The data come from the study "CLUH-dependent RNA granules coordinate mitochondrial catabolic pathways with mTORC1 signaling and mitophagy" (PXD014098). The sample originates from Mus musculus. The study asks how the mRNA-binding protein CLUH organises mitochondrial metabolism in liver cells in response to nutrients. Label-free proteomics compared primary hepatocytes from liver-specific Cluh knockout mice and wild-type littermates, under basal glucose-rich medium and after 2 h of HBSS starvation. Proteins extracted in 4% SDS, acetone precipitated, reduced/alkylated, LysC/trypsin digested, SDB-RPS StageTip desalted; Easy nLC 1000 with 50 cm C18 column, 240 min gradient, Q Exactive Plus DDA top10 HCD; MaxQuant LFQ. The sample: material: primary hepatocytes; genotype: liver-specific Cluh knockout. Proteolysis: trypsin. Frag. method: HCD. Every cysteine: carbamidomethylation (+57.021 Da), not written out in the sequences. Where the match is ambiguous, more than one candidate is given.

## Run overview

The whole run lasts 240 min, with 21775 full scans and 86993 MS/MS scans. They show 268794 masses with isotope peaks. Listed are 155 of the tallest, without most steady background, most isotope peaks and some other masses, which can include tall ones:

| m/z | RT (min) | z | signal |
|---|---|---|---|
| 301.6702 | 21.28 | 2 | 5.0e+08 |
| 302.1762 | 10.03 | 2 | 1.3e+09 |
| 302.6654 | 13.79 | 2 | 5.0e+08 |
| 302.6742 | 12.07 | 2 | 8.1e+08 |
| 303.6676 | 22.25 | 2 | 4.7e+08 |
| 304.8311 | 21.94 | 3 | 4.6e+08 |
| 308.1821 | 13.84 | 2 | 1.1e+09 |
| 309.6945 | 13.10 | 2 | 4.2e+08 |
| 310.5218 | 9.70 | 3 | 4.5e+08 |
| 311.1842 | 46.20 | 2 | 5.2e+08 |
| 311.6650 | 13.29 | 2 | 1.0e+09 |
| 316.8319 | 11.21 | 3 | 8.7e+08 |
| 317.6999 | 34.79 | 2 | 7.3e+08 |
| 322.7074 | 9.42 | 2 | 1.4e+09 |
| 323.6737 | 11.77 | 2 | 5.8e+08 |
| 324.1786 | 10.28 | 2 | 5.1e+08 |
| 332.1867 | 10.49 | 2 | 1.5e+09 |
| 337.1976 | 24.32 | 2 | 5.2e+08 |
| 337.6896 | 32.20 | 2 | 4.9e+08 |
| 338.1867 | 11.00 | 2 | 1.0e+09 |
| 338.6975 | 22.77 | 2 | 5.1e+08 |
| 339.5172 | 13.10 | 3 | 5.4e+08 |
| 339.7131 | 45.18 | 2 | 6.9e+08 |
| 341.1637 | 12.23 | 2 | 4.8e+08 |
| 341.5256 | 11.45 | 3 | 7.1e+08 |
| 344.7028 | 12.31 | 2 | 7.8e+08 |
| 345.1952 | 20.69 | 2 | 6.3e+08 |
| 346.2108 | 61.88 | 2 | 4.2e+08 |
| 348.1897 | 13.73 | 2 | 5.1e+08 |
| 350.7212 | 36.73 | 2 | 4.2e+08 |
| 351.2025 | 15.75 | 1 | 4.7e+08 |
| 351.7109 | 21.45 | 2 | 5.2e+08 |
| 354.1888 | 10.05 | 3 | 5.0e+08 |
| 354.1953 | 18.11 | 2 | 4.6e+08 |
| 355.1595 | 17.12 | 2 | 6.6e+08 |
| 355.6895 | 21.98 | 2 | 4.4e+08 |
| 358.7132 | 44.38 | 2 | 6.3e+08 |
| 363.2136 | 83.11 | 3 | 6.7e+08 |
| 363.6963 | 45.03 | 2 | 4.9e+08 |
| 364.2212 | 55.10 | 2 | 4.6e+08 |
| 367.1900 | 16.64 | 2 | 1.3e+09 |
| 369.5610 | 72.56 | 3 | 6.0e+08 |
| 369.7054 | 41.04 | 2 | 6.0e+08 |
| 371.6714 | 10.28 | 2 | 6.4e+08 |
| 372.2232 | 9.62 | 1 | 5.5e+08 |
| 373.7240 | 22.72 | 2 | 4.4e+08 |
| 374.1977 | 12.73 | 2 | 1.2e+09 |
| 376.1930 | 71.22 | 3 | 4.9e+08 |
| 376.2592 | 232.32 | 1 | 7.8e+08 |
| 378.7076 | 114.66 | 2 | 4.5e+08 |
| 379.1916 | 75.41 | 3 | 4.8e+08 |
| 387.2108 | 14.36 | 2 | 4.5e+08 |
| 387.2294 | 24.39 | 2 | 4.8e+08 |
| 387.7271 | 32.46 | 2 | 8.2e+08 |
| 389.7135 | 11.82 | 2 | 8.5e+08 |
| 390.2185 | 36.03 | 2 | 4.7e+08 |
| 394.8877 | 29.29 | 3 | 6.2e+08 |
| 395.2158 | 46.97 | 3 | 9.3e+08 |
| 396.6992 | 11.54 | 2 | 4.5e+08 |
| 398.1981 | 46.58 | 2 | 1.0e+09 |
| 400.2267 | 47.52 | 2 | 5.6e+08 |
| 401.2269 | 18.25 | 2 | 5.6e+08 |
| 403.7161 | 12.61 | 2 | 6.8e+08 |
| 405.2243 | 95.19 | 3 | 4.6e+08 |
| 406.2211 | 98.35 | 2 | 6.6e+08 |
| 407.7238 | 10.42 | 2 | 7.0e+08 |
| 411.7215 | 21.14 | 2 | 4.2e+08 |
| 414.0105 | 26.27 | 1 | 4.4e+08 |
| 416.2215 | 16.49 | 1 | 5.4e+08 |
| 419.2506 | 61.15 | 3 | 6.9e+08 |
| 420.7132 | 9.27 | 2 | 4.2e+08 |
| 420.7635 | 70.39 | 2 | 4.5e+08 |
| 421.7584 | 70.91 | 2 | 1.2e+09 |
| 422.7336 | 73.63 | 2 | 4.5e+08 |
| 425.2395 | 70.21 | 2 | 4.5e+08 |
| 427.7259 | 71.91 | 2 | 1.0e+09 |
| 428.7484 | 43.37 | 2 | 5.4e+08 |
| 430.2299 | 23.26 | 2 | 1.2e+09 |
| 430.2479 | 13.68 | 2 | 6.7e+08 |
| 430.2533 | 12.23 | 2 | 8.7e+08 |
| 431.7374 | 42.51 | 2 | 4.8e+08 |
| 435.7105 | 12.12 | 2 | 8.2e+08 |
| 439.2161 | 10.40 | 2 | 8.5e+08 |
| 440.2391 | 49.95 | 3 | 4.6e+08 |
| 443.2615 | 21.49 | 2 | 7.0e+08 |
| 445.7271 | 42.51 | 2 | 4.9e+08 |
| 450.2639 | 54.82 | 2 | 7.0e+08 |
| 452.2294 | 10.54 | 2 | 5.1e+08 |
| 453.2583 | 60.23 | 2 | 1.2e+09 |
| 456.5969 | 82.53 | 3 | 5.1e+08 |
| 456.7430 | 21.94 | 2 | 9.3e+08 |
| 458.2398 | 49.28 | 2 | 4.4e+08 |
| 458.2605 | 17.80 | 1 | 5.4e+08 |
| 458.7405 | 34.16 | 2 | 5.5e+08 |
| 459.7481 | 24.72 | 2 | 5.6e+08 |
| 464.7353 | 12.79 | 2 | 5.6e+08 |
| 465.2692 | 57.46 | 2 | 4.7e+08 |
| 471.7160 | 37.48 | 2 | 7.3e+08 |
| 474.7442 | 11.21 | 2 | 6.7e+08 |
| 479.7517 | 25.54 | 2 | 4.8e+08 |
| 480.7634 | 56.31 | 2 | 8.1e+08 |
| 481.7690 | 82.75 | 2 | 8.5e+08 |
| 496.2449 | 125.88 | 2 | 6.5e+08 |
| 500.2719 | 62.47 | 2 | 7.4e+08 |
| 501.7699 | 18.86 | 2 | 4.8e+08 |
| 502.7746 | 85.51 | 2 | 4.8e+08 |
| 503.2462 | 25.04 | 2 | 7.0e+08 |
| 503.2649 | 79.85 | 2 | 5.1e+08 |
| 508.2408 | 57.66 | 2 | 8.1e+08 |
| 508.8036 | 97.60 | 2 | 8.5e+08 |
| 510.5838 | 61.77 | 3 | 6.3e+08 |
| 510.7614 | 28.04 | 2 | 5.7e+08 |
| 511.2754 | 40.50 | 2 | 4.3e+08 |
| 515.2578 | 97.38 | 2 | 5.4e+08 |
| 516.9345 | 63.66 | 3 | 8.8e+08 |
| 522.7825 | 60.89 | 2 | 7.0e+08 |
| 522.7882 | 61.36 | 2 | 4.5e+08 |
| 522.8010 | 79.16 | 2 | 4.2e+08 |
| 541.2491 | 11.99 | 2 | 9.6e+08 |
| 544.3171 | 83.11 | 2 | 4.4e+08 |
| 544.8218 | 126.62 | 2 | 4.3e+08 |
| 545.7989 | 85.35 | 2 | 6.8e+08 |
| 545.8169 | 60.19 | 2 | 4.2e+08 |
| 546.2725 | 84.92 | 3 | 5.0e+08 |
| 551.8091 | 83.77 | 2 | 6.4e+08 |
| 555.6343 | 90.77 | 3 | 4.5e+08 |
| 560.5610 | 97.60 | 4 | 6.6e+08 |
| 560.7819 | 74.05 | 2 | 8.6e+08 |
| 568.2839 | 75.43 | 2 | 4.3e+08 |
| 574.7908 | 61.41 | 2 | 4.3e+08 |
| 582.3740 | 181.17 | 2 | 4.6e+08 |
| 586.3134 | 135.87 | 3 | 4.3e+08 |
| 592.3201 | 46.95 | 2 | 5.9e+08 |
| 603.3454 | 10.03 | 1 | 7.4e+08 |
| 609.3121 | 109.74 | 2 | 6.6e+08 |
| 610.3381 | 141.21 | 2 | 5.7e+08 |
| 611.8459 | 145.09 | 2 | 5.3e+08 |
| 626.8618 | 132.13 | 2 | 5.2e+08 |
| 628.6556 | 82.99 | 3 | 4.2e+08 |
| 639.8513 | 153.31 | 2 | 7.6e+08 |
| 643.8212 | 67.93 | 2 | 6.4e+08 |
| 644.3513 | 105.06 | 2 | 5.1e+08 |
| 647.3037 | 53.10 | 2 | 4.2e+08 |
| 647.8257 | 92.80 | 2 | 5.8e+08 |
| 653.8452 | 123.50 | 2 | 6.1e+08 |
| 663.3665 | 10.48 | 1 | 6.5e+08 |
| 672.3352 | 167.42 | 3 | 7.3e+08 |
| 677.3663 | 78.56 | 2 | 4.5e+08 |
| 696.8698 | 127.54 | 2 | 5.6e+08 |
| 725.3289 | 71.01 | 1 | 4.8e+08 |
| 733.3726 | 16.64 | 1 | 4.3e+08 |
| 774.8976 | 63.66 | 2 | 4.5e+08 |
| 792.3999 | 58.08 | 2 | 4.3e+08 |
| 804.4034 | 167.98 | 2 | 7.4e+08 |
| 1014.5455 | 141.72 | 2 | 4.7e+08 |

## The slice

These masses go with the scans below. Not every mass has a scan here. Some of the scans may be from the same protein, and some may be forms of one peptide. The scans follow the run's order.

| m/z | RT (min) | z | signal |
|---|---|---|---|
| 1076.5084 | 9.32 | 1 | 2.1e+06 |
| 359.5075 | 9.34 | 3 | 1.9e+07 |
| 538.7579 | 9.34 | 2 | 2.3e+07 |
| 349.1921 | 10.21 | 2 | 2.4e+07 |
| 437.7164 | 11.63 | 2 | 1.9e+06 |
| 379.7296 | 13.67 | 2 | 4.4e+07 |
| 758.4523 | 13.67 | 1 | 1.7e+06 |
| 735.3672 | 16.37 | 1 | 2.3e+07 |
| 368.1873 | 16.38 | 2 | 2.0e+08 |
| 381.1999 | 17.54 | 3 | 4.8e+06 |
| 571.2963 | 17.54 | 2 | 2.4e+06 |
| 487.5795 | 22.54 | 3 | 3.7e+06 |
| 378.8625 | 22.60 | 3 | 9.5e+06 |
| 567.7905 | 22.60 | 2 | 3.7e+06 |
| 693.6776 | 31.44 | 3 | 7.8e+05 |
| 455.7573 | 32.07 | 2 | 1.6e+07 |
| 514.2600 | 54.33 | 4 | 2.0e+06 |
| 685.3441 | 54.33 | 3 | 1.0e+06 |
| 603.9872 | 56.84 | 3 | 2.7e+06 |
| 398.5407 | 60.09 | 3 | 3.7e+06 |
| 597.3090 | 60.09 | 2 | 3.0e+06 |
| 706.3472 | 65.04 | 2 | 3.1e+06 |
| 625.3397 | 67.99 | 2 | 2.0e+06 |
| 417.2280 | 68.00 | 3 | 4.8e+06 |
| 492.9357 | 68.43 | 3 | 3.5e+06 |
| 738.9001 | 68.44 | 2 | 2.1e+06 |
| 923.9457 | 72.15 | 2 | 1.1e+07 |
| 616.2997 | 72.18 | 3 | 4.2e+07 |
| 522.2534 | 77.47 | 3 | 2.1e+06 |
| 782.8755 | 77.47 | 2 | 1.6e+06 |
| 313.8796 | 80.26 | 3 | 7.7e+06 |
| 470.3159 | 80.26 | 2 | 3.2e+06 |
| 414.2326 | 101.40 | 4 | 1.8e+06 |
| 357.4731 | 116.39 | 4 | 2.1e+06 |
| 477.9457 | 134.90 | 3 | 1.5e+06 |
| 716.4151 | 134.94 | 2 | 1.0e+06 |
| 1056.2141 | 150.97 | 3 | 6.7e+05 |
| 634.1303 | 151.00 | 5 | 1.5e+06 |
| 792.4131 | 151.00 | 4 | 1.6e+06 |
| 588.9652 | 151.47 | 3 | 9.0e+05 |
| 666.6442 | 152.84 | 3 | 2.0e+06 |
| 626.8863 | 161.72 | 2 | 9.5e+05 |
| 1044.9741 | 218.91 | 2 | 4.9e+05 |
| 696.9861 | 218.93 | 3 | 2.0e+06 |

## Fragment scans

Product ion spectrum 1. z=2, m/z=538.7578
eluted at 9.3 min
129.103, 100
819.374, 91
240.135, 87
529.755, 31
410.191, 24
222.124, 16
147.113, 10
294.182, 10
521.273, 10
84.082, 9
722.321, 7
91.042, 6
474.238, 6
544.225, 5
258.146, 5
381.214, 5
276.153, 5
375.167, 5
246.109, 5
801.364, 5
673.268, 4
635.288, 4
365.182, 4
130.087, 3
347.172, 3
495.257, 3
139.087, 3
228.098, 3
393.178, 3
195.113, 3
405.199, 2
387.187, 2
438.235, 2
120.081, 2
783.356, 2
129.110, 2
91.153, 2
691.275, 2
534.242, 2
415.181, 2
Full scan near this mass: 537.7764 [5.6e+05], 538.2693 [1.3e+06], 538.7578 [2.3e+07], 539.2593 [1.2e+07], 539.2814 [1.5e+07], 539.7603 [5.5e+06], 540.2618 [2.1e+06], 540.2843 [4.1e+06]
Call: EKPSTEEEK, 0.99
Source protein: Zinc transporter SLC39A7 (Slc39a7, Q31125)
Peaks accounted for: 129.103 y1-H2O+, 819.374 y7+, 240.135 b2-H2O+, 529.755 precursor-H2O++, 410.191 y7++, 147.113 y1+, 84.082 immonium K-NH3, 722.321 y6+, 474.238 y8++, 544.225 int. PSTEE, 258.146 b2+, 276.153 y2+, 801.364 b7+, 673.268 int. PSTEEE, 635.288 y5+, 130.087 y1-NH3+, 405.199 y3+, 387.187 y3-H2O+, 783.356 b7-H2O+, 534.242 y4+, 415.181 int. PSTE

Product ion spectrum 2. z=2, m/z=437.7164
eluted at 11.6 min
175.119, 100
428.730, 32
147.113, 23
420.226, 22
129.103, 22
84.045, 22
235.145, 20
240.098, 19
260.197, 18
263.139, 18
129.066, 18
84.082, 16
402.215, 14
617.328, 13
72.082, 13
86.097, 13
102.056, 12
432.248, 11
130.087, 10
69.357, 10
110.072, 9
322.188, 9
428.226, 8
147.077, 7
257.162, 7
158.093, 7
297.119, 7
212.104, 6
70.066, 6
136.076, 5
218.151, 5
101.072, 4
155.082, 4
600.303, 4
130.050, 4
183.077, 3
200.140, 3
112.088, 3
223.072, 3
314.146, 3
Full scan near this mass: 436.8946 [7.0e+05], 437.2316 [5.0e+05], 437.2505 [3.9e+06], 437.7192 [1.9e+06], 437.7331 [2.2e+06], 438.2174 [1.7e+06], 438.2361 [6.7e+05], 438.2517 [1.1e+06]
Call: EQGQGDLK, 0.99
Source protein: Signal recognition particle subunit SRP72 (Srp72, F8VQC1)
Peaks accounted for: 147.113 y1+, 129.103 y1-H2O+, 84.045 immonium E-H2O, 240.098 b2-H2O+, 260.197 y2+, 84.082 immonium K-NH3, 617.328 y6+, 86.097 immonium L/I, 102.056 a1+, 432.248 y4+, 130.087 y1-NH3+, 297.119 b3-H2O+, 101.072 immonium Q, 600.303 y6-NH3+, 314.146 int. QGQ

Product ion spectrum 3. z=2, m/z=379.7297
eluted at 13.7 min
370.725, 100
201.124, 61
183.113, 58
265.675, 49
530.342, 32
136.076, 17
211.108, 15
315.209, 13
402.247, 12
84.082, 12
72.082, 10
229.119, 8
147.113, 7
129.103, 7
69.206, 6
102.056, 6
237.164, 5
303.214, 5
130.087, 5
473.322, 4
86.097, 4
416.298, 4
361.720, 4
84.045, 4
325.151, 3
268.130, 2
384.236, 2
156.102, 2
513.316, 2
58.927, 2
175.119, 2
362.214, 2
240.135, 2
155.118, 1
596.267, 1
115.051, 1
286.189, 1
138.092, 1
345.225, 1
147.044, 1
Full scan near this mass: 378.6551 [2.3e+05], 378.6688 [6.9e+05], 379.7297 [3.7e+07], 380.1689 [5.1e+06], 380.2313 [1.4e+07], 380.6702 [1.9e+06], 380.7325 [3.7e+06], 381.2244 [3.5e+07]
Call: EVGGLRK, 0.99
Source protein: Zinc transporter SLC39A7 (Slc39a7, Q31125)
Peaks accounted for: 370.725 precursor-H2O++, 201.124 a2+, 265.675 y5++, 530.342 y5+, 211.108 b2-H2O+, 315.209 y6++, 84.082 immonium K-NH3, 72.082 immonium V, 229.119 b2+, 147.113 y1+, 129.103 y1-H2O+, 102.056 a1+, 237.164 y4++, 303.214 y2+, 130.087 y1-NH3+, 473.322 y4+, 86.097 immonium L/I, 416.298 y3+, 84.045 immonium E-H2O, 325.151 b4-H2O+, 268.130 b3-H2O+, 384.236 int. GGLR, 513.316 y5-NH3+, 115.051 int. GG, 286.189 y2-NH3+

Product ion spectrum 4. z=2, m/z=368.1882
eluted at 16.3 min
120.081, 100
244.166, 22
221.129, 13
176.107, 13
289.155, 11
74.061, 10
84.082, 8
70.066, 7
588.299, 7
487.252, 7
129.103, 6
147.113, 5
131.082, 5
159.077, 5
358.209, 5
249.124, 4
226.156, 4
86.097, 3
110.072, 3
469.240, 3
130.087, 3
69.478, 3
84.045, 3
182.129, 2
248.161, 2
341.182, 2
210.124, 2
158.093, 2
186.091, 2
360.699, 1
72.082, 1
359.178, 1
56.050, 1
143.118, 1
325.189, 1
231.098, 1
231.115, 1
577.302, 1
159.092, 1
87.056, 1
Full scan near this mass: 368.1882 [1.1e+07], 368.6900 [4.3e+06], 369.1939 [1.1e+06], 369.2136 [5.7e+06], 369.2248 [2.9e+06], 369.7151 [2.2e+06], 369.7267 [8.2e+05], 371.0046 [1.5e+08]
Call: TGPTMTK, 0.98
Source protein: Translation initiation factor IF-3, mitochondrial (Mtif3, Q9CZD5)
Peaks accounted for: 289.155 y5++, 74.061 a1+, 84.082 immonium K-NH3, 70.066 immonium P, 129.103 y1-H2O+, 147.113 y1+, 131.082 a2+, 159.077 b2+, 130.087 y1-NH3+, 248.161 y2+, 577.302 y5+

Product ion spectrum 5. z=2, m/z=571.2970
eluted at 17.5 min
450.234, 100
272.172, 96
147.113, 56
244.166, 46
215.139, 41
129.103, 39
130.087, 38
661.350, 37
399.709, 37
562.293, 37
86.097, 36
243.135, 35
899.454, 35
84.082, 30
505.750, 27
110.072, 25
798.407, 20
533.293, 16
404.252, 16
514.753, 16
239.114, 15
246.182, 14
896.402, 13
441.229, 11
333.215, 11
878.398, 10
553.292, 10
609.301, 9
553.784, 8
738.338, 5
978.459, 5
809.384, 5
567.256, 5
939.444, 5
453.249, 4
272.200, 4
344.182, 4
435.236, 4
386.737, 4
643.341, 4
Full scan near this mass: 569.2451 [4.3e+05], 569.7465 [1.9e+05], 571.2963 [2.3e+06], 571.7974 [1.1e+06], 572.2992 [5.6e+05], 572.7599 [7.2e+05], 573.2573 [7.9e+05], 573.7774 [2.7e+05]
Call: LETHQEASVK, 0.99
Source protein: Hexokinase-4 (Gck, P52792)
Peaks accounted for: 450.234 y8++, 147.113 y1+, 215.139 a2+, 129.103 y1-H2O+, 130.087 y1-NH3+, 661.350 y6+, 399.709 y7++, 562.293 precursor-H2O++, 86.097 immonium L/I, 243.135 b2+, 899.454 y8+, 84.082 immonium K-NH3, 505.750 y9-H2O++, 110.072 immonium H, 798.407 y7+, 533.293 y5+, 404.252 y4+, 514.753 y9++, 239.114 int. TH, 246.182 y2+, 896.402 b8+, 441.229 y8-H2O++, 333.215 y3+, 878.398 b8-H2O+, 609.301 b5+, 738.338 b6+, 978.459 b9-NH3+, 809.384 b7+, 344.182 b3+, 643.341 y6-H2O+

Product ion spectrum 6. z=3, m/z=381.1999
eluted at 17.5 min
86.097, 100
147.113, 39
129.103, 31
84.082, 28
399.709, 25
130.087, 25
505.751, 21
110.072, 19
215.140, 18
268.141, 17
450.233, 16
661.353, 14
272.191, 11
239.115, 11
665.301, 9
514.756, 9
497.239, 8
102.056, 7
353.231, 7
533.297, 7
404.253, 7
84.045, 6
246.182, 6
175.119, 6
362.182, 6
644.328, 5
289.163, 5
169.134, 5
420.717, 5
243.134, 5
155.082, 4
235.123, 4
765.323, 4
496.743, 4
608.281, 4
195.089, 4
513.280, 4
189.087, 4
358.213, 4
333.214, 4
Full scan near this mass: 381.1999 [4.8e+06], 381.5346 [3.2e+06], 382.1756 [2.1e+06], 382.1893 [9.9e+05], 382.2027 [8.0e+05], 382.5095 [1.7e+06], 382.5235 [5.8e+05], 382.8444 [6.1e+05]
The same neutral mass as scan 5, in a different charge state and at about the same time. Recurring here: that scan's y2+, y3+, y4+, y5+, y6+, y7++, y8++ and y9++.
Call: LETHQEASVK, 0.99
Source protein: Hexokinase-4 (Gck, P52792)
Peaks accounted for: 86.097 immonium L/I, 147.113 y1+, 129.103 y1-H2O+, 84.082 immonium K-NH3, 399.709 y7++, 130.087 y1-NH3+, 505.751 y9-H2O++, 110.072 immonium H, 215.140 a2+, 450.233 y8++, 661.353 y6+, 239.115 int. TH, 514.756 y9++, 102.056 immonium E, 533.297 y5+, 404.253 y4+, 84.045 immonium E-H2O, 246.182 y2+, 644.328 y6-NH3+, 243.134 b2+, 333.214 y3+

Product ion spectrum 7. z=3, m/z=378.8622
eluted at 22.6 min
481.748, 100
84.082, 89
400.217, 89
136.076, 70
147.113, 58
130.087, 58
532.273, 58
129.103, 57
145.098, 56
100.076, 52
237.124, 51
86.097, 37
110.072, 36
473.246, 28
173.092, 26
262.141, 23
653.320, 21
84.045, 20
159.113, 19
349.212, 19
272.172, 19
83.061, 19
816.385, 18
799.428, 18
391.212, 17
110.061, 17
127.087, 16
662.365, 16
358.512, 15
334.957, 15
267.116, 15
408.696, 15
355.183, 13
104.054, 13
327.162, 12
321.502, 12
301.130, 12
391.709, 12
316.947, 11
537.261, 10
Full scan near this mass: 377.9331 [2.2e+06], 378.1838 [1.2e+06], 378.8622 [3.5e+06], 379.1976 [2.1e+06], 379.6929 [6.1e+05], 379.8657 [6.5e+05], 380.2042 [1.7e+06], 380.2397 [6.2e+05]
Call: ATYHRLMDK, 0.99
Source protein: Mitochondrial pyruvate carrier 2 (Mpc2, Q9D023)
Peaks accounted for: 481.748 y7++, 84.082 immonium K-NH3, 400.217 y6++, 136.076 immonium Y, 147.113 y1+, 130.087 y1-NH3+, 532.273 y8++, 129.103 y1-H2O+, 145.098 a2+, 86.097 immonium L/I, 110.072 immonium H, 173.092 b2+, 262.141 y2+, 799.428 y6+, 391.212 y6-H2O++, 662.365 y5+, 355.183 y8+++, 104.054 immonium M, 321.502 y7+++, 301.130 int. YH

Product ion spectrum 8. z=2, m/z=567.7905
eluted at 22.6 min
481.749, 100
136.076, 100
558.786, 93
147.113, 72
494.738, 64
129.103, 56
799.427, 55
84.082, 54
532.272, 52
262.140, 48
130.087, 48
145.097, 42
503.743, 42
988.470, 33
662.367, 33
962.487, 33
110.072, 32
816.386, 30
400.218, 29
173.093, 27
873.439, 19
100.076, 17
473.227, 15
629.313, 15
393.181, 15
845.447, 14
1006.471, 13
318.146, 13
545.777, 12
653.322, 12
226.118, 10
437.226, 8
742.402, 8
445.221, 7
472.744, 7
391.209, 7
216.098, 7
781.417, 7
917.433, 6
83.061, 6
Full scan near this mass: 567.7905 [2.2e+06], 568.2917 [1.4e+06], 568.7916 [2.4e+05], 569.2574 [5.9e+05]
The same neutral mass as scan 7, in a different charge state and at about the same time. Recurring here: scan 7's b2+, y1+, y2+, y5+, y6+, y6++, y7++ and y8++.
Call: ATYHRLMDK, 0.99
Source protein: Mitochondrial pyruvate carrier 2 (Mpc2, Q9D023)
Peaks accounted for: 481.749 y7++, 136.076 immonium Y, 558.786 precursor-H2O++, 147.113 y1+, 494.738 b8++, 129.103 y1-H2O+, 799.427 y6+, 84.082 immonium K-NH3, 532.272 y8++, 262.140 y2+, 130.087 y1-NH3+, 145.097 a2+, 988.470 b8+, 662.367 y5+, 962.487 y7+, 110.072 immonium H, 400.218 y6++, 173.093 b2+, 873.439 b7+, 629.313 b5+, 393.181 y3+, 845.447 a7+, 318.146 b3-H2O+, 437.226 b7++, 742.402 b6+, 472.744 y7-H2O++, 391.209 y6-H2O++, 781.417 y6-H2O+

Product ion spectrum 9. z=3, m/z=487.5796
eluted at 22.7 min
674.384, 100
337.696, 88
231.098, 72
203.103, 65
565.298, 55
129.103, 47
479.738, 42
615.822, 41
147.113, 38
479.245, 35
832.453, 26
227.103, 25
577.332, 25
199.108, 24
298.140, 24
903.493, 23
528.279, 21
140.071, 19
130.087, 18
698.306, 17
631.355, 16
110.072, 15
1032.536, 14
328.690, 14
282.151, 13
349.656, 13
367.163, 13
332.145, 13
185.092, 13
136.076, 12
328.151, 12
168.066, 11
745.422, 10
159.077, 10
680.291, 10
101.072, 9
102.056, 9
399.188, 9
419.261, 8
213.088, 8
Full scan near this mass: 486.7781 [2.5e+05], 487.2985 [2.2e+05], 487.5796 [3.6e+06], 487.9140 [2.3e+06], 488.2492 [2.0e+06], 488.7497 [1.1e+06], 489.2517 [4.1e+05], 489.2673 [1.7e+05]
Call: unassigned

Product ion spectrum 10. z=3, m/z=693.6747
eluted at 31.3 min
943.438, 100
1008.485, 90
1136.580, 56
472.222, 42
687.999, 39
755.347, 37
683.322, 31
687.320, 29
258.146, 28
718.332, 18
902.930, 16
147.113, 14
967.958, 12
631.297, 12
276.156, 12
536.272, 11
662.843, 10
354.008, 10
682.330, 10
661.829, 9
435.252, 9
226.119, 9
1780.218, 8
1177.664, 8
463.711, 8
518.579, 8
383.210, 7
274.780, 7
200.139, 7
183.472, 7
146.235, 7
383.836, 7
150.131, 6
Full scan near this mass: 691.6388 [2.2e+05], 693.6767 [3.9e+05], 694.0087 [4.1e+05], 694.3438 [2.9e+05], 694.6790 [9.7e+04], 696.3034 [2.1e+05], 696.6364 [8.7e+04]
Call: GGNTGPRDGPVKPQSPEEEK, 0.90
Source protein: Zinc transporter SLC39A7 (Slc39a7, Q31125)
Peaks accounted for: 943.438 y8+, 1008.485 b11+, 1136.580 b12+, 472.222 y8++, 687.999 precursor-NH3+++, 755.347 b8+, 258.146 y2-H2O+, 718.332 y6+, 147.113 y1+, 631.297 y5+, 276.156 y2+, 536.272 y9++, 662.843 y12++, 226.119 int. PQ, 463.711 y8-NH3++

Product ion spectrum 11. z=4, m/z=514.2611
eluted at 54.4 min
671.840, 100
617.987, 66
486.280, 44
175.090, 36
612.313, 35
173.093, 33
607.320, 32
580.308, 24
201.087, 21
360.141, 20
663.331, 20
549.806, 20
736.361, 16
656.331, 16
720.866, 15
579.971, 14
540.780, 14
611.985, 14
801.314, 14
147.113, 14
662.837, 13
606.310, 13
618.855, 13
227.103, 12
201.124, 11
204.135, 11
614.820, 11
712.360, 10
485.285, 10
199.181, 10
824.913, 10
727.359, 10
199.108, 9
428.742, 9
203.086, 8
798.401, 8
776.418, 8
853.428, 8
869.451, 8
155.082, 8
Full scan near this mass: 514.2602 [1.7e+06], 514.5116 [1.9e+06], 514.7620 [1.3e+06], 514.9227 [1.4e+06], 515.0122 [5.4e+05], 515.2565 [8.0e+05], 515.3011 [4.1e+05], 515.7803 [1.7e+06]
Call: AMNGESLDGRQIRVDHAGK, 0.90
Source protein: RNA-binding protein 3 (Rbm3, O89086)
Peaks accounted for: 617.987 y17+++, 175.090 a2+, 580.308 y16+++ 13C, 579.971 y16+++, 801.314 b8-NH3+, 147.113 y1+, 618.855 y11++, 204.135 y2+, 203.086 b2+, 776.418 y14++, 869.451 y16++

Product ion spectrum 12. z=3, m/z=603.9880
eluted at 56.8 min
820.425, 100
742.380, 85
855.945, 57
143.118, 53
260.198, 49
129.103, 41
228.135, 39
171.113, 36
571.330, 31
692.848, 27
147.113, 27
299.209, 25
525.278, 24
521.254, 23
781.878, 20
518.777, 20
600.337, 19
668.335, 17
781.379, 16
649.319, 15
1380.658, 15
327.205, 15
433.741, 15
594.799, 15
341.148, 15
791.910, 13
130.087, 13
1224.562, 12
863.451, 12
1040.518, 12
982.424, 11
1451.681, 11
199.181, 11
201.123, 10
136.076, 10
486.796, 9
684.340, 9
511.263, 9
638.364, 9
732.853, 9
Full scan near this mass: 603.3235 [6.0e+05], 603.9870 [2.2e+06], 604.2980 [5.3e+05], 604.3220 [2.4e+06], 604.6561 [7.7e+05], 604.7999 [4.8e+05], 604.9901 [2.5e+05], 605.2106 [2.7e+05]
Call: VAGVVQEGNREAPQDIK, 0.99
Source protein: Complex I assembly factor TMEM126B, mitochondrial (Tmem126b, Q9D1R1)
Peaks accounted for: 820.425 y15++, 742.380 y13++, 855.945 y16++, 143.118 a2+, 260.198 y2+, 129.103 y1-H2O+, 228.135 b3+, 171.113 b2+, 692.848 y12++, 147.113 y1+, 299.209 a4+, 600.337 y5+, 327.205 b4+, 341.148 int. PQD, 791.910 y14++, 130.087 y1-NH3+, 684.340 y12-NH3++

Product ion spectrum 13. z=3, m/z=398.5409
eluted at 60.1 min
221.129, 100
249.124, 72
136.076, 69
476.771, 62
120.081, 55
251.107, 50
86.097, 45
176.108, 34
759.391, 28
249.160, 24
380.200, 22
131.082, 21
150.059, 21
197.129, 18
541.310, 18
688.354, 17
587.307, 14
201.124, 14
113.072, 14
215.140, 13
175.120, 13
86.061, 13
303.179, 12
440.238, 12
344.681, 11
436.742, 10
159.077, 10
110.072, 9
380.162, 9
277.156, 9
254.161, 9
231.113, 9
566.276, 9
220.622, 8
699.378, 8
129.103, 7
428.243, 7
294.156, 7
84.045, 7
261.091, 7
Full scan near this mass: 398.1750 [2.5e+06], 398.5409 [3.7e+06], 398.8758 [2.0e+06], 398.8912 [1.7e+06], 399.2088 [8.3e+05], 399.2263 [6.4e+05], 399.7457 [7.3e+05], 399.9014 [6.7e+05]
Call: GTYLATFHQR, 0.99
Source protein: Eukaryotic translation initiation factor 3 subunit B (Eif3b, Q8JZQ9)
Peaks accounted for: 221.129 int. TF-CO, 249.124 int. TF, 136.076 immonium Y, 120.081 immonium F, 86.097 immonium L/I, 759.391 y6+, 249.160 int. YL-CO, 380.200 y6++, 131.082 a2+, 688.354 y5+, 587.307 y4+, 175.120 y1+, 303.179 y2+, 440.238 y3+, 344.681 y5++, 436.742 y7++, 159.077 b2+, 110.072 immonium H, 277.156 int. YL, 231.113 int. TF-H2O, 220.622 y3++, 294.156 y4++, 84.045 immonium Q-NH3

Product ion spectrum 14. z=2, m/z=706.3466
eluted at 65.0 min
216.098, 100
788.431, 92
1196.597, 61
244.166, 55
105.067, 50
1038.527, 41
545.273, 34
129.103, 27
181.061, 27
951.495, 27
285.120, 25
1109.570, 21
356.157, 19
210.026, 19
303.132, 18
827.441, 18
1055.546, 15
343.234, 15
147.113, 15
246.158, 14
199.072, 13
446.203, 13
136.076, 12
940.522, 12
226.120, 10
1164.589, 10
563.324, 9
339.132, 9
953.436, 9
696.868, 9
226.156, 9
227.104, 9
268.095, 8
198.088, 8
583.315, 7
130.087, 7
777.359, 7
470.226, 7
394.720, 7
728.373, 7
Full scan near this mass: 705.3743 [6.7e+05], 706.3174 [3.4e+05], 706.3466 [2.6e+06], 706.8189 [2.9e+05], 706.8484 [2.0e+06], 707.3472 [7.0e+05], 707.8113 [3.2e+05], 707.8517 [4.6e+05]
Call: SQSASYPQGYVPK, 0.99
Source protein: Large ribosomal subunit protein bL21m (Mrpl21, Q9D1N9)
Peaks accounted for: 216.098 b2+, 788.431 y7+, 1196.597 y11+, 244.166 y2+, 1038.527 y9+, 545.273 int. PQGYV, 129.103 y1-H2O+, 951.495 y8+, 285.120 b3-H2O+, 1109.570 y10+, 356.157 b4-H2O+, 303.132 b3+, 343.234 y3+, 147.113 y1+, 199.072 b2-NH3+, 446.203 int. YPQG, 136.076 immonium Y, 226.120 int. PQ, 563.324 y5+, 226.156 y2-H2O+, 198.088 b2-H2O+, 130.087 y1-NH3+, 394.720 y7++

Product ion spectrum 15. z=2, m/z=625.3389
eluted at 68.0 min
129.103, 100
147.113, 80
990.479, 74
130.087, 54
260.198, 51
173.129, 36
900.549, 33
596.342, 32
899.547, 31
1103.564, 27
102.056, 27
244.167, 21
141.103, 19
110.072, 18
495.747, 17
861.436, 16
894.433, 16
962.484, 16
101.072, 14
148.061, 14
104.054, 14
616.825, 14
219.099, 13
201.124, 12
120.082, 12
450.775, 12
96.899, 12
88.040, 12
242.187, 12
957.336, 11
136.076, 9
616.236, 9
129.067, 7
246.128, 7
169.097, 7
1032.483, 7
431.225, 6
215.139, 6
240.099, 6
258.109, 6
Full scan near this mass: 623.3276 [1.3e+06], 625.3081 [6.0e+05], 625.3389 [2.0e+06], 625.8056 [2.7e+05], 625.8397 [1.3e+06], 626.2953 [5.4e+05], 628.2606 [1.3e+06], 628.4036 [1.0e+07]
Call: IWRYNQELK, 0.90
Source protein: Mitochondrial pyruvate carrier 2 (Mpc2, Q9D023)
Peaks accounted for: 129.103 y1-H2O+, 147.113 y1+, 990.479 b7+, 130.087 y1-NH3+, 260.198 y2+, 1103.564 b8+, 102.056 immonium E, 495.747 b7++, 861.436 b6+, 962.484 a7+, 101.072 immonium Q, 616.825 precursor-NH3++, 242.187 y2-H2O+, 136.076 immonium Y, 431.225 b6++

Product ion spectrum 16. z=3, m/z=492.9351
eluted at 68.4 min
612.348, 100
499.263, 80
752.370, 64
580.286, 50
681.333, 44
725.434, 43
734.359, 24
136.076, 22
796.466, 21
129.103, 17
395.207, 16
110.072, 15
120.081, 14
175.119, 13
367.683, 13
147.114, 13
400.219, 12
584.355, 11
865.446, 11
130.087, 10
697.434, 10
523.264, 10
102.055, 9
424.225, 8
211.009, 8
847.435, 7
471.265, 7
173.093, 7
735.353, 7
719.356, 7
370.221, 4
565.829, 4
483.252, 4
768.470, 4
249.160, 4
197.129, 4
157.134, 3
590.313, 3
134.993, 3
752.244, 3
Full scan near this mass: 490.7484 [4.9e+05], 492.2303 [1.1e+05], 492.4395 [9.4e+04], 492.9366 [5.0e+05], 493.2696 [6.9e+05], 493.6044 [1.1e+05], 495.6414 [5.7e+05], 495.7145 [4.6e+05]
Call: RVNELIATGQYGR, 0.99
Source protein: Large ribosomal subunit protein bL21m (Mrpl21, Q9D1N9)
Peaks accounted for: 612.348 b5+, 499.263 b4+, 752.370 y7+, 580.286 y5+, 681.333 y6+, 725.434 b6+, 734.359 y7-H2O+, 136.076 immonium Y, 796.466 b7+, 395.207 y3+, 175.119 y1+, 367.683 y7-H2O++, 584.355 a5+, 865.446 y8+, 697.434 a6+, 523.264 y4+, 102.055 immonium E, 424.225 y8-H2O++, 471.265 a4+, 173.093 int. AT, 370.221 b3+, 768.470 a7+

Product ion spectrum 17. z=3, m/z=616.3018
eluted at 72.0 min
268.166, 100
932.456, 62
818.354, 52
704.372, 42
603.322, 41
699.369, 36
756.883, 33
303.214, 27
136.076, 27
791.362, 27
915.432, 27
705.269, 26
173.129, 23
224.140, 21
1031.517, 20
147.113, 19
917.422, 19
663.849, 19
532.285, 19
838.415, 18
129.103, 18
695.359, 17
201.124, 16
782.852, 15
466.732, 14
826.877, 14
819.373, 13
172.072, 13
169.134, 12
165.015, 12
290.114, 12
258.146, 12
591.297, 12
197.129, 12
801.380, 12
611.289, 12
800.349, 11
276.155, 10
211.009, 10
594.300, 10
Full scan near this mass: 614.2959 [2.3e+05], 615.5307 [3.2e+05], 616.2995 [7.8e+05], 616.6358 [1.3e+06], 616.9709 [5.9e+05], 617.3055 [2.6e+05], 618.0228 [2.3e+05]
Call: GNYDAAQRGPGGVWAAEK, 0.90
Source protein: Serum amyloid A-1 protein (Saa1, P05366) (or a close relative)
Peaks accounted for: 699.369 y14++, 756.883 y15++, 136.076 immonium Y, 147.113 y1+, 663.849 y13++, 838.415 y16++, 129.103 y1-H2O+, 172.072 b2+, 258.146 y2-H2O+, 276.155 y2+

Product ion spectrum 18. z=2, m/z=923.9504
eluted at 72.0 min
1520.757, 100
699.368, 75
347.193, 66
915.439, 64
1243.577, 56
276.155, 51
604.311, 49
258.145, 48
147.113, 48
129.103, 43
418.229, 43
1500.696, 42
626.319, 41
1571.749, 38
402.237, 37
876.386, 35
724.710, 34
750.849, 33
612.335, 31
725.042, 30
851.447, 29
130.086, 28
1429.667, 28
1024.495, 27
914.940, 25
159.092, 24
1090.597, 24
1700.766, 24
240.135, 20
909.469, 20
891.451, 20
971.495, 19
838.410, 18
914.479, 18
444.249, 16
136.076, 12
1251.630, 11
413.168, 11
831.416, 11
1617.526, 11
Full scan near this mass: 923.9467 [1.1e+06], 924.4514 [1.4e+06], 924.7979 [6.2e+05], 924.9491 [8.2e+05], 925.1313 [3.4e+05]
The same neutral mass as scan 17, in a different charge state and at about the same time. Recurring here: that scan's y1+, y2+, y14++ and y16++.
Call: GNYDAAQRGPGGVWAAEK, 0.99
Source protein: Serum amyloid A-1 protein (Saa1, P05366) (or a close relative)
Peaks accounted for: 699.368 y14++, 347.193 y3+, 915.439 precursor-NH3++, 1243.577 b13+, 276.155 y2+, 604.311 y5+, 258.145 y2-H2O+, 147.113 y1+, 129.103 y1-H2O+, 418.229 y4+, 1500.696 b15+, 1571.749 b16+, 876.386 b8+, 750.849 b15++, 130.086 y1-NH3+, 1429.667 b14+, 914.940 precursor-H2O++, 159.092 immonium W, 1700.766 b17+, 971.495 y10+, 838.410 y16++, 914.479 y9+, 136.076 immonium Y

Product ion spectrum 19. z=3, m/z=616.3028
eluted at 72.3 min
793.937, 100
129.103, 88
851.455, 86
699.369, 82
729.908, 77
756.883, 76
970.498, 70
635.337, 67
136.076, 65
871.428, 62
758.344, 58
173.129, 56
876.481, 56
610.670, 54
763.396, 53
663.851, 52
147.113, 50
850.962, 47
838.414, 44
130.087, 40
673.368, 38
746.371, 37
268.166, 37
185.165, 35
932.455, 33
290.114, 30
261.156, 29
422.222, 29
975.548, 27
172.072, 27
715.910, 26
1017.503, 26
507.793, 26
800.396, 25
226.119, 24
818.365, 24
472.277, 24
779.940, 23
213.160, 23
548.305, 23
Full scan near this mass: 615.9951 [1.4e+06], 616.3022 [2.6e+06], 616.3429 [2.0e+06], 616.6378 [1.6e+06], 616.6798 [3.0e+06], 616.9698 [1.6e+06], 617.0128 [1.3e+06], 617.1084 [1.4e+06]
The same neutral mass as scan 18, in a different charge state and at about the same time. Recurring here: scan 18's y1+, y14++ and y16++.
Call: GNYDAAQRGPGGVWAAEK, 0.90
Source protein: Serum amyloid A-1 protein (Saa1, P05366) (or a close relative)
Peaks accounted for: 129.103 y1-H2O+, 699.369 y14++, 756.883 y15++, 136.076 immonium Y, 663.851 y13++, 147.113 y1+, 838.414 y16++, 130.087 y1-NH3+, 172.072 b2+, 800.396 y8-NH3+

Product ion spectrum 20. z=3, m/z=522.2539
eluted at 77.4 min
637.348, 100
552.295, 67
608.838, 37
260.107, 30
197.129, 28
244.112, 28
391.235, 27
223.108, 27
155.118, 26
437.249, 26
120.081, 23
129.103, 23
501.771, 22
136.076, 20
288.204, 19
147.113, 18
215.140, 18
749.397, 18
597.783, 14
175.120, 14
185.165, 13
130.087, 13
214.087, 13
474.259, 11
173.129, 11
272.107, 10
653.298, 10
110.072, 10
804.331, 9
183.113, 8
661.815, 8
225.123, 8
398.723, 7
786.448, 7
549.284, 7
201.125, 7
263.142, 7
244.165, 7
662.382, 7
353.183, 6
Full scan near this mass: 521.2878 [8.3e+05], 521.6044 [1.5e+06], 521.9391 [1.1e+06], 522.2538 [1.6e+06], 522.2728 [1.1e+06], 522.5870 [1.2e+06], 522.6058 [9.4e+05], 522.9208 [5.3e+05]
Call: ELQEQMSRGDPFK, 0.90
Source protein: eIF5-mimic protein 2 (Bzw1, Q9CQC6)
Peaks accounted for: 391.235 y3+, 120.081 immonium F, 129.103 y1-H2O+, 147.113 y1+, 215.140 a2+, 597.783 y10++, 130.087 y1-NH3+, 653.298 y11-NH3++, 661.815 y11++, 225.123 b2-H2O+, 353.183 b3-H2O+

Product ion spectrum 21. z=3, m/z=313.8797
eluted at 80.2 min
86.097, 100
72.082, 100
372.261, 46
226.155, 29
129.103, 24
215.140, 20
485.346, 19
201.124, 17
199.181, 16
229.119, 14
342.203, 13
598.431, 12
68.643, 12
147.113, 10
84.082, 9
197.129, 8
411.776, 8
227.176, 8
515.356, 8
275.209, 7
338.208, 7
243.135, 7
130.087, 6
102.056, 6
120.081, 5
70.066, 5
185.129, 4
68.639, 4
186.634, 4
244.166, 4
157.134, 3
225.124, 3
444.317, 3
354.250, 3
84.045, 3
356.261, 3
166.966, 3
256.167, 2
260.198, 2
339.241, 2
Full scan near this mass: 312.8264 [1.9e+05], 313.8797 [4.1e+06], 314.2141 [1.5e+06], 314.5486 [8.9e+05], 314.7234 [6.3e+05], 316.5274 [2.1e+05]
Call: VELLLPKK, 0.99
Source protein: Mitochondrial pyruvate carrier 2 (Mpc2, Q9D023)
Peaks accounted for: 86.097 immonium L/I, 72.082 immonium V, 372.261 y3+, 226.155 int. PK, 129.103 y1-H2O+, 215.140 int. EL-CO, 485.346 y4+, 201.124 a2+, 199.181 int. LL-CO, 229.119 b2+, 342.203 b3+, 598.431 y5+, 147.113 y1+, 84.082 immonium K-NH3, 411.776 y7-H2O++, 227.176 int. LL, 275.209 y2+, 243.135 int. EL, 130.087 y1-NH3+, 102.056 immonium E, 70.066 immonium P, 186.634 y3++, 225.124 int. EL-H2O, 354.250 y3-H2O+, 84.045 immonium E-H2O, 356.261 y6++, 339.241 int. LPK

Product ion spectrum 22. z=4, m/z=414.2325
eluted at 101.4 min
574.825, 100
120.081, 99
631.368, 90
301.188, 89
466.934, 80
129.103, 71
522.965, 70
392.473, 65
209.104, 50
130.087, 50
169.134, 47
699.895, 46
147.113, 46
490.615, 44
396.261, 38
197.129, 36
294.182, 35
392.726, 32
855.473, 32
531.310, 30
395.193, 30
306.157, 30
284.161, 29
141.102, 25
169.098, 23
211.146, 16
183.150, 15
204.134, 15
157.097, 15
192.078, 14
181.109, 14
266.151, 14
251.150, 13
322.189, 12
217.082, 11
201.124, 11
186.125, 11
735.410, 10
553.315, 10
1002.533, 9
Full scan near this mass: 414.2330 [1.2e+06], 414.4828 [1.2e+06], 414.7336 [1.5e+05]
Call: SPAHLSLIREAANFK, 0.99
Source protein: Signal recognition particle subunit SRP72 (Srp72, F8VQC1)
Peaks accounted for: 574.825 y10++, 120.081 immonium F, 631.368 y11++, 466.934 y12+++, 129.103 y1-H2O+, 522.965 y14+++, 392.473 y14++++, 209.104 int. AH, 130.087 y1-NH3+, 699.895 y12++, 147.113 y1+, 490.615 y13+++, 294.182 y2+, 392.726 y14++++ 13C, 531.310 y9++, 306.157 int. PAH, 141.102 int. PA-CO, 169.098 int. PA, 157.097 a2+, 181.109 int. AH-CO, 251.150 int. HL, 322.189 int. AHL, 201.124 int. LS, 735.410 y13++

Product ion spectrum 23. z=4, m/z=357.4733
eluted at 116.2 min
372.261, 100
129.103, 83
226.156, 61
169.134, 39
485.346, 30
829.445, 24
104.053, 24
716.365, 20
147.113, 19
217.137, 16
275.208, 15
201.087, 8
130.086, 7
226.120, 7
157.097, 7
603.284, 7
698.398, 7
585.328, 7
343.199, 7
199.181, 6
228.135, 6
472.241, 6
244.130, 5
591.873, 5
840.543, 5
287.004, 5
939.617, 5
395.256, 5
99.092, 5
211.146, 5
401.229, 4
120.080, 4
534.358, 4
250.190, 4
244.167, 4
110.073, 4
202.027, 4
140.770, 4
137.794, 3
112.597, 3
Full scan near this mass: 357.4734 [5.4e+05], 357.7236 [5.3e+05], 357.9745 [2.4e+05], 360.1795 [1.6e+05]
Compared with scan 21, this peptide measures about 487.25 Da heavier. Recurring here: that scan's y1+, y2+, y3+ and y4+. Shifted by that mass: that scan's b2+ to 716.365 (b6+ here), b3+ to 829.445 (b7+ here).
Call: LMDKVELLLPKK, 0.99
Source protein: Mitochondrial pyruvate carrier 2 (Mpc2, Q9D023)
Peaks accounted for: 372.261 y3+, 129.103 y1-H2O+, 226.156 int. PK, 485.346 y4+, 829.445 b7+, 104.053 immonium M, 716.365 b6+, 147.113 y1+, 217.137 a2+, 275.208 y2+, 130.086 y1-NH3+, 343.199 int. DKV, 472.241 int. DKVE, 244.130 int. DK, 591.873 y10++, 840.543 y7+, 939.617 y8+, 534.358 y9++

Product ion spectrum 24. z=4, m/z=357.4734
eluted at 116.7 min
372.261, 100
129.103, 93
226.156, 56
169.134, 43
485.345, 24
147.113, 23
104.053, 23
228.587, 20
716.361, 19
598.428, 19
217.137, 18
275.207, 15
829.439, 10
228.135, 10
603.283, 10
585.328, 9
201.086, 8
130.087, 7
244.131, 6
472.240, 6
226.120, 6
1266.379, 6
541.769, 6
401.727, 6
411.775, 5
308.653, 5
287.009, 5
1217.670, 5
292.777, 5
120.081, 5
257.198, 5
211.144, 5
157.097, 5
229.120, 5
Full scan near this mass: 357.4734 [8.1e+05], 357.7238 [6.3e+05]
The same precursor as scan 23 and at about the same time. The peaks in common include that scan's b6+, y1+, y2+, y3+ and y4+.
Call: LMDKVELLLPKK, 0.99
Source protein: Mitochondrial pyruvate carrier 2 (Mpc2, Q9D023)
Peaks accounted for: 372.261 y3+, 129.103 y1-H2O+, 226.156 int. PK, 485.345 y4+, 147.113 y1+, 104.053 immonium M, 716.361 b6+, 598.428 y5+, 217.137 a2+, 275.207 y2+, 130.087 y1-NH3+, 244.131 int. DK, 472.240 int. DKVE, 411.775 y7-H2O++, 257.198 y2-H2O+, 211.144 int. LP, 229.120 int. VE

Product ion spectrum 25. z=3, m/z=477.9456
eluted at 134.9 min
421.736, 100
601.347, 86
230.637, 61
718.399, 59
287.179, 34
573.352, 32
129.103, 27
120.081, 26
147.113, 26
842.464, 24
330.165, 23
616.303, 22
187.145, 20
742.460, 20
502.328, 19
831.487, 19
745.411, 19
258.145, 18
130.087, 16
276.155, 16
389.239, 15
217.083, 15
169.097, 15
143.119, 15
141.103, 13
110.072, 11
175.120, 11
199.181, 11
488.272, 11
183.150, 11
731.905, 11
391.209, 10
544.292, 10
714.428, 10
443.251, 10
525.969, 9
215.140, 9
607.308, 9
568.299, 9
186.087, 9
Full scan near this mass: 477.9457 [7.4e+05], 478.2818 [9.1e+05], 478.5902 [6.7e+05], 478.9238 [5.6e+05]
Call: FRSPIISEIIEK, 0.99
Source protein: Complex I assembly factor TMEM126B, mitochondrial (Tmem126b, Q9D1R1)
Peaks accounted for: 601.347 b5+, 718.399 y6+, 573.352 a5+, 129.103 y1-H2O+, 120.081 immonium F, 147.113 y1+, 330.165 int. ISE, 502.328 y4+, 831.487 y7+, 258.145 y2-H2O+, 130.087 y1-NH3+, 276.155 y2+, 389.239 y3+, 391.209 b3+, 714.428 b6+, 443.251 int. IISE

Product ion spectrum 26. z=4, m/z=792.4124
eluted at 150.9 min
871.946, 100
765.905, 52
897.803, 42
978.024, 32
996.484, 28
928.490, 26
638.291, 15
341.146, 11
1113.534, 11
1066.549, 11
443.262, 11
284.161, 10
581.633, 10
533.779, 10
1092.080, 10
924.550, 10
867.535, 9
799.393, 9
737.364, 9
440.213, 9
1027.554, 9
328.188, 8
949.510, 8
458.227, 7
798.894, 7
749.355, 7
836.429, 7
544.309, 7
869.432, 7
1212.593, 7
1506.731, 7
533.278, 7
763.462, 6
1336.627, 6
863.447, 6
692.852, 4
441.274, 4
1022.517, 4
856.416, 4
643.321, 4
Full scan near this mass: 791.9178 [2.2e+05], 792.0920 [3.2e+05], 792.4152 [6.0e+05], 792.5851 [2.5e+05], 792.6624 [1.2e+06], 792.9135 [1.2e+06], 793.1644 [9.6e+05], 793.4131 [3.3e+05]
Call: TSLSSPPWQEVVLPDPVEETRHHAEVVK, 0.90
Source protein: Large ribosomal subunit protein bL21m (Mrpl21, Q9D1N9)
Peaks accounted for: 871.946 y15++, 765.905 y13++, 897.803 y23+++, 978.024 y17++, 928.490 y16++, 638.291 int. PPWQE, 284.161 b3-H2O+, 581.633 y15+++, 1092.080 y19++, 737.364 int. PPWQEV, 1027.554 y18++, 328.188 int. EVV, 458.227 b5-H2O+, 1212.593 b11+, 441.274 int. EVVL, 856.416 b8+

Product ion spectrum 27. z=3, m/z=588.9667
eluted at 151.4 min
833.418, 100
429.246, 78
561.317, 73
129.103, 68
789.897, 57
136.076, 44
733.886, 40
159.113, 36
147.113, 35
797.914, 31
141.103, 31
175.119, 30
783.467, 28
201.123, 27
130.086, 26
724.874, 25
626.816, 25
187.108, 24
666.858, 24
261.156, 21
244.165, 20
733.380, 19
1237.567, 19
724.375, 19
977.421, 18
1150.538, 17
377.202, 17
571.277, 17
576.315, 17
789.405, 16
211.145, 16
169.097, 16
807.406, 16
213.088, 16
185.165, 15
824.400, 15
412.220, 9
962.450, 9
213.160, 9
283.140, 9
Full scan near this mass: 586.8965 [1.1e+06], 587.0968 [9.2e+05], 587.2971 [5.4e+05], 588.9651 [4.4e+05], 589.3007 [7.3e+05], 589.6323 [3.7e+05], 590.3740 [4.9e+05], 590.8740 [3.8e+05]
Call: VSMDNRLMELFPANK, 0.99
Source protein: eIF5-mimic protein 2 (Bzw1, Q9CQC6)
Peaks accounted for: 833.418 y14++, 429.246 y4+, 129.103 y1-H2O+, 789.897 y13++, 159.113 a2+, 147.113 y1+, 130.086 y1-NH3+, 724.874 y12++ 13C, 187.108 b2+, 666.858 y11++, 261.156 y2+, 724.375 y12++, 576.315 y5+, 169.097 b2-H2O+, 824.400 y14-H2O++, 412.220 y4-NH3+, 283.140 int. PAN

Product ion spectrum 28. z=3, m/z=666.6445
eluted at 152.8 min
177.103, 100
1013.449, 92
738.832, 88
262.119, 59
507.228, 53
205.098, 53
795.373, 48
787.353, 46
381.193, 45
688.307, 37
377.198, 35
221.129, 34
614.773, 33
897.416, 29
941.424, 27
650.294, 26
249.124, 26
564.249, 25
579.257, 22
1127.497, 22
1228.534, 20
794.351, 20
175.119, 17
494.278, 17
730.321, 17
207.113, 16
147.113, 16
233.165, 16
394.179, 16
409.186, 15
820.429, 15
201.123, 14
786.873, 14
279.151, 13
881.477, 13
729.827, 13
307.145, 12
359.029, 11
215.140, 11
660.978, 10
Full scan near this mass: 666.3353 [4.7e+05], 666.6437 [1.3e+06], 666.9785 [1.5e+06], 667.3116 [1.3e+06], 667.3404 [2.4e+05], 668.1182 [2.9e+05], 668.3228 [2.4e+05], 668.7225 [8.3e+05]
Call: GFGFITFTNPEHASDAMR, 0.99
Source protein: RNA-binding protein 3 (Rbm3, O89086)
Peaks accounted for: 177.103 a2+, 1013.449 y9+, 738.832 y13++, 262.119 b3+, 507.228 y9++, 205.098 b2+, 795.373 y14++, 787.353 y7+, 381.193 a4+, 688.307 y12++, 377.198 y3+, 221.129 int. TF-CO, 614.773 y11++, 897.416 y16++, 650.294 y6+, 249.124 int. TF, 564.249 y10++, 579.257 y5+, 1127.497 y10+, 1228.534 y11+, 175.119 y1+, 730.321 y13-NH3++, 394.179 y7++, 409.186 b4+, 729.827 y13-H2O++, 215.140 int. IT

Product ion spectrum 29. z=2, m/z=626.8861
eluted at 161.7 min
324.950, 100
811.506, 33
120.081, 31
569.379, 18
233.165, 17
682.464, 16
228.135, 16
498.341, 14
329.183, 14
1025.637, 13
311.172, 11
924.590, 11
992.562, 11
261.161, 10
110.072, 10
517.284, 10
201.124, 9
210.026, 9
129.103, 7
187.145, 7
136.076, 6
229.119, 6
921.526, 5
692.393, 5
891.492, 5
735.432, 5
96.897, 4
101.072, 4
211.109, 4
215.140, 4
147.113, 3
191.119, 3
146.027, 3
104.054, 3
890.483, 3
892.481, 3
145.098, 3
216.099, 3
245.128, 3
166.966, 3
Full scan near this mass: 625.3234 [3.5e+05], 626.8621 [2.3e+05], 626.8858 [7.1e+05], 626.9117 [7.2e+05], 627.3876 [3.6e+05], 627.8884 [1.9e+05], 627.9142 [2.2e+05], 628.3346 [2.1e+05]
Call: INTIEIAPRLL, 0.99
Source protein: Large ribosomal subunit protein bL21m (Mrpl21, Q9D1N9)
Peaks accounted for: 811.506 y7+, 569.379 y5+, 682.464 y6+, 228.135 b2+, 498.341 y4+, 329.183 b3+, 1025.637 y9+, 311.172 b3-H2O+, 924.590 y8+, 211.109 b2-NH3+

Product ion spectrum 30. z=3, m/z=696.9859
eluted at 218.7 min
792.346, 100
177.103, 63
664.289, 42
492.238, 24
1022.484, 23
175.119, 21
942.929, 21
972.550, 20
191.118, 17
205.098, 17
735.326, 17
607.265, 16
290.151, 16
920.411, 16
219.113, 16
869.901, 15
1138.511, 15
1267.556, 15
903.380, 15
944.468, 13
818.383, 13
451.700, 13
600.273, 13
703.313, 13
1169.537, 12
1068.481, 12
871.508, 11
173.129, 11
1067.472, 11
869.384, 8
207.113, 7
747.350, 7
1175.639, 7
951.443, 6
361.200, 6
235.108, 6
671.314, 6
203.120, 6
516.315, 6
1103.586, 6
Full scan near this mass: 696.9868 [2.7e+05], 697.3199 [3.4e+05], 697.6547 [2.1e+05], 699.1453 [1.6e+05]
Call: GFFSFVHEAFQGAGDMWR, 0.99
Source protein: Serum amyloid A-1 protein (Saa1, P05366)
Peaks accounted for: 792.346 y7+, 177.103 a2+, 664.289 y5+, 492.238 y3+, 1022.484 b9+, 175.119 y1+, 942.929 y16++, 191.118 int. AF-CO, 205.098 b2+, 735.326 y6+, 607.265 y4+, 920.411 y8+, 219.113 int. AF, 1138.511 y10+, 1267.556 y11+, 903.380 y8-NH3+, 451.700 y8-H2O++, 1169.537 b10+, 1068.481 y9+ 13C, 1067.472 y9+, 869.384 y15++, 207.113 int. FS-CO, 951.443 b8+, 361.200 y2+, 235.108 int. FS

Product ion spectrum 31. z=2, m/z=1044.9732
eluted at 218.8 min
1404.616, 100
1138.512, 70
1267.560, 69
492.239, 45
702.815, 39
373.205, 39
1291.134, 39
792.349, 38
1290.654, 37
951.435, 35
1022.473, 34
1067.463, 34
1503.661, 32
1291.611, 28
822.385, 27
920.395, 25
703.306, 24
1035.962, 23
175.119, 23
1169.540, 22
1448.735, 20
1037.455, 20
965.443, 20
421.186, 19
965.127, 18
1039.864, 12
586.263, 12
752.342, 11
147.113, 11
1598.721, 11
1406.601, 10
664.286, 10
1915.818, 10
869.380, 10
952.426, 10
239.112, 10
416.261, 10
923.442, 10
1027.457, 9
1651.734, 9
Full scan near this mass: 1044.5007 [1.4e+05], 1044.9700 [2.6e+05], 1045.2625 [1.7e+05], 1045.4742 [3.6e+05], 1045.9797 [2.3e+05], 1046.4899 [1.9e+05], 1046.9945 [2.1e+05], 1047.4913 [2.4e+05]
The same neutral mass as scan 30, in a different charge state and at about the same time. Shared peaks include that scan's y3+, y5+, y7+, y8+, y9+, y10+, y11+ and y15++.
Call: GFFSFVHEAFQGAGDMWR, 0.99
Source protein: Serum amyloid A-1 protein (Saa1, P05366)
Peaks accounted for: 1404.616 y12+, 1138.512 y10+, 1267.560 y11+, 492.239 y3+, 702.815 y12++, 792.349 y7+, 951.435 b8+, 1022.473 b9+, 1067.463 y9+, 1503.661 y13+, 822.385 b7+, 920.395 y8+, 1035.962 precursor-H2O++, 175.119 y1+, 1169.540 b10+, 421.186 b4-H2O+, 586.263 b5+, 752.342 y13++, 664.286 y5+, 869.380 y15++, 923.442 a8+

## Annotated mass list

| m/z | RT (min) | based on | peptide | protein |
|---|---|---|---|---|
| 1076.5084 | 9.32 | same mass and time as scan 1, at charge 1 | EKPSTEEEK | Slc39a7 |
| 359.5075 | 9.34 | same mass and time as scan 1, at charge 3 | EKPSTEEEK | Slc39a7 |
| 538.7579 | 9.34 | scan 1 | EKPSTEEEK | Slc39a7 |
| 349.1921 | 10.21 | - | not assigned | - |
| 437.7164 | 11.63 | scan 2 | EQGQGDLK | Srp72 |
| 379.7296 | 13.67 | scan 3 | EVGGLRK | Slc39a7 |
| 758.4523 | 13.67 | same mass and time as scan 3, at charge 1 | EVGGLRK | Slc39a7 |
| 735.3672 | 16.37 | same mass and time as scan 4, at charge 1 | TGPTMTK | Mtif3 |
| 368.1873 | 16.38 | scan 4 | TGPTMTK | Mtif3 |
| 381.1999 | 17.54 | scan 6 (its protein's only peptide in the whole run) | LETHQEASVK | Gck (rests on one peptide) |
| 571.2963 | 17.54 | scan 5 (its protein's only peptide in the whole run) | LETHQEASVK | Gck (rests on one peptide) |
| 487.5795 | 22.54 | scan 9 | not assigned | - |
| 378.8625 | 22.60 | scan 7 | ATYHRLMDK | Mpc2 |
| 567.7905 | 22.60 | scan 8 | ATYHRLMDK | Mpc2 |
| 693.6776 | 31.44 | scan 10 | GGNTGPRDGPVKPQSPEEEK | Slc39a7 |
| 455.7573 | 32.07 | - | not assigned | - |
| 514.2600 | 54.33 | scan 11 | AMNGESLDGRQIRVDHAGK | Rbm3 |
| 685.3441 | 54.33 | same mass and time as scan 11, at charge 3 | AMNGESLDGRQIRVDHAGK | Rbm3 |
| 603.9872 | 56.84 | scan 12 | VAGVVQEGNREAPQDIK | Tmem126b |
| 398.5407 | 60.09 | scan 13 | GTYLATFHQR | Eif3b |
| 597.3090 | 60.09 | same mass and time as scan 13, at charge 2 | GTYLATFHQR | Eif3b |
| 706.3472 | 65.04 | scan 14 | SQSASYPQGYVPK | Mrpl21 |
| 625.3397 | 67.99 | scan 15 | IWRYNQELK | Mpc2 |
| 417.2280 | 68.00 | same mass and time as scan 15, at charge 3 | IWRYNQELK | Mpc2 |
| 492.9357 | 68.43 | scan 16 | RVNELIATGQYGR | Mrpl21 |
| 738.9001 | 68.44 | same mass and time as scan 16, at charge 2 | RVNELIATGQYGR | Mrpl21 |
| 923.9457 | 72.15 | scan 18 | GNYDAAQRGPGGVWAAEK | Saa1 (or a close relative) |
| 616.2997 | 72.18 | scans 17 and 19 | GNYDAAQRGPGGVWAAEK | Saa1 (or a close relative) |
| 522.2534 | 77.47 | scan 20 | ELQEQMSRGDPFK | Bzw1 |
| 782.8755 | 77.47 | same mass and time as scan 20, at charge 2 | ELQEQMSRGDPFK | Bzw1 |
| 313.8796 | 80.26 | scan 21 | VELLLPKK | Mpc2 |
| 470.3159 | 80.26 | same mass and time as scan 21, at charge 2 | VELLLPKK | Mpc2 |
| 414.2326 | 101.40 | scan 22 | SPAHLSLIREAANFK | Srp72 |
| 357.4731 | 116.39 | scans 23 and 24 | LMDKVELLLPKK | Mpc2 |
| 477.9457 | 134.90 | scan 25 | FRSPIISEIIEK | Tmem126b |
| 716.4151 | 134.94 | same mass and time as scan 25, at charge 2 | FRSPIISEIIEK | Tmem126b |
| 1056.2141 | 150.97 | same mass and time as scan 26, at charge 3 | TSLSSPPWQEVVLPDPVEETRHHAEVVK | Mrpl21 |
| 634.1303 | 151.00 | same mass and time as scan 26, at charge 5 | TSLSSPPWQEVVLPDPVEETRHHAEVVK | Mrpl21 |
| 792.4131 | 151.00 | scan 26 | TSLSSPPWQEVVLPDPVEETRHHAEVVK | Mrpl21 |
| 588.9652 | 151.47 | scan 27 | VSMDNRLMELFPANK | Bzw1 |
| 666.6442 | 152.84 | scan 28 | GFGFITFTNPEHASDAMR | Rbm3 |
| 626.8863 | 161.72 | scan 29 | INTIEIAPRLL | Mrpl21 |
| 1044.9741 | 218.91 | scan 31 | GFFSFVHEAFQGAGDMWR | Saa1 |
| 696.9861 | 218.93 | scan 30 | GFFSFVHEAFQGAGDMWR | Saa1 |

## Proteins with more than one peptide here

- Scans 1, 3 and 10: 3 peptides of Zinc transporter SLC39A7 (Slc39a7, Q31125). These scans cover residues 280-295 and 298-317 of its 476 residues.
- Scans 2 and 22: 2 peptides of Signal recognition particle subunit SRP72 (Srp72, F8VQC1). These scans cover residues 443-457 and 545-552 of its 671 residues.
- Scans 7, 8, 15, 21, 23 and 24: 4 peptides of Mitochondrial pyruvate carrier 2 (Mpc2, Q9D023). These scans cover residues 11-27 and 114-122 of its 127 residues.
- Scans 11 and 28: 2 peptides of RNA-binding protein 3 (Rbm3, O89086). These scans cover residues 48-84 of its 153 residues.
- Scans 12 and 25: 2 peptides of Complex I assembly factor TMEM126B, mitochondrial (Tmem126b, Q9D1R1). These scans cover residues 14-30 and 48-59 of its 230 residues.
- Scans 14, 16, 26 and 29: 4 peptides of Large ribosomal subunit protein bL21m (Mrpl21, Q9D1N9). These scans cover residues 45-98 and 199-209 of its 209 residues.
- Scans 17, 18, 19, 30 and 31: 2 peptides of Serum amyloid A-1 protein (Saa1, P05366). These scans cover residues 20-37 and 58-75 of its 122 residues. 1 of the peptides could also come from a close relative.
- Scans 20 and 27: 2 peptides of eIF5-mimic protein 2 (Bzw1, Q9CQC6). These scans cover residues 209-223 and 260-272 of its 419 residues.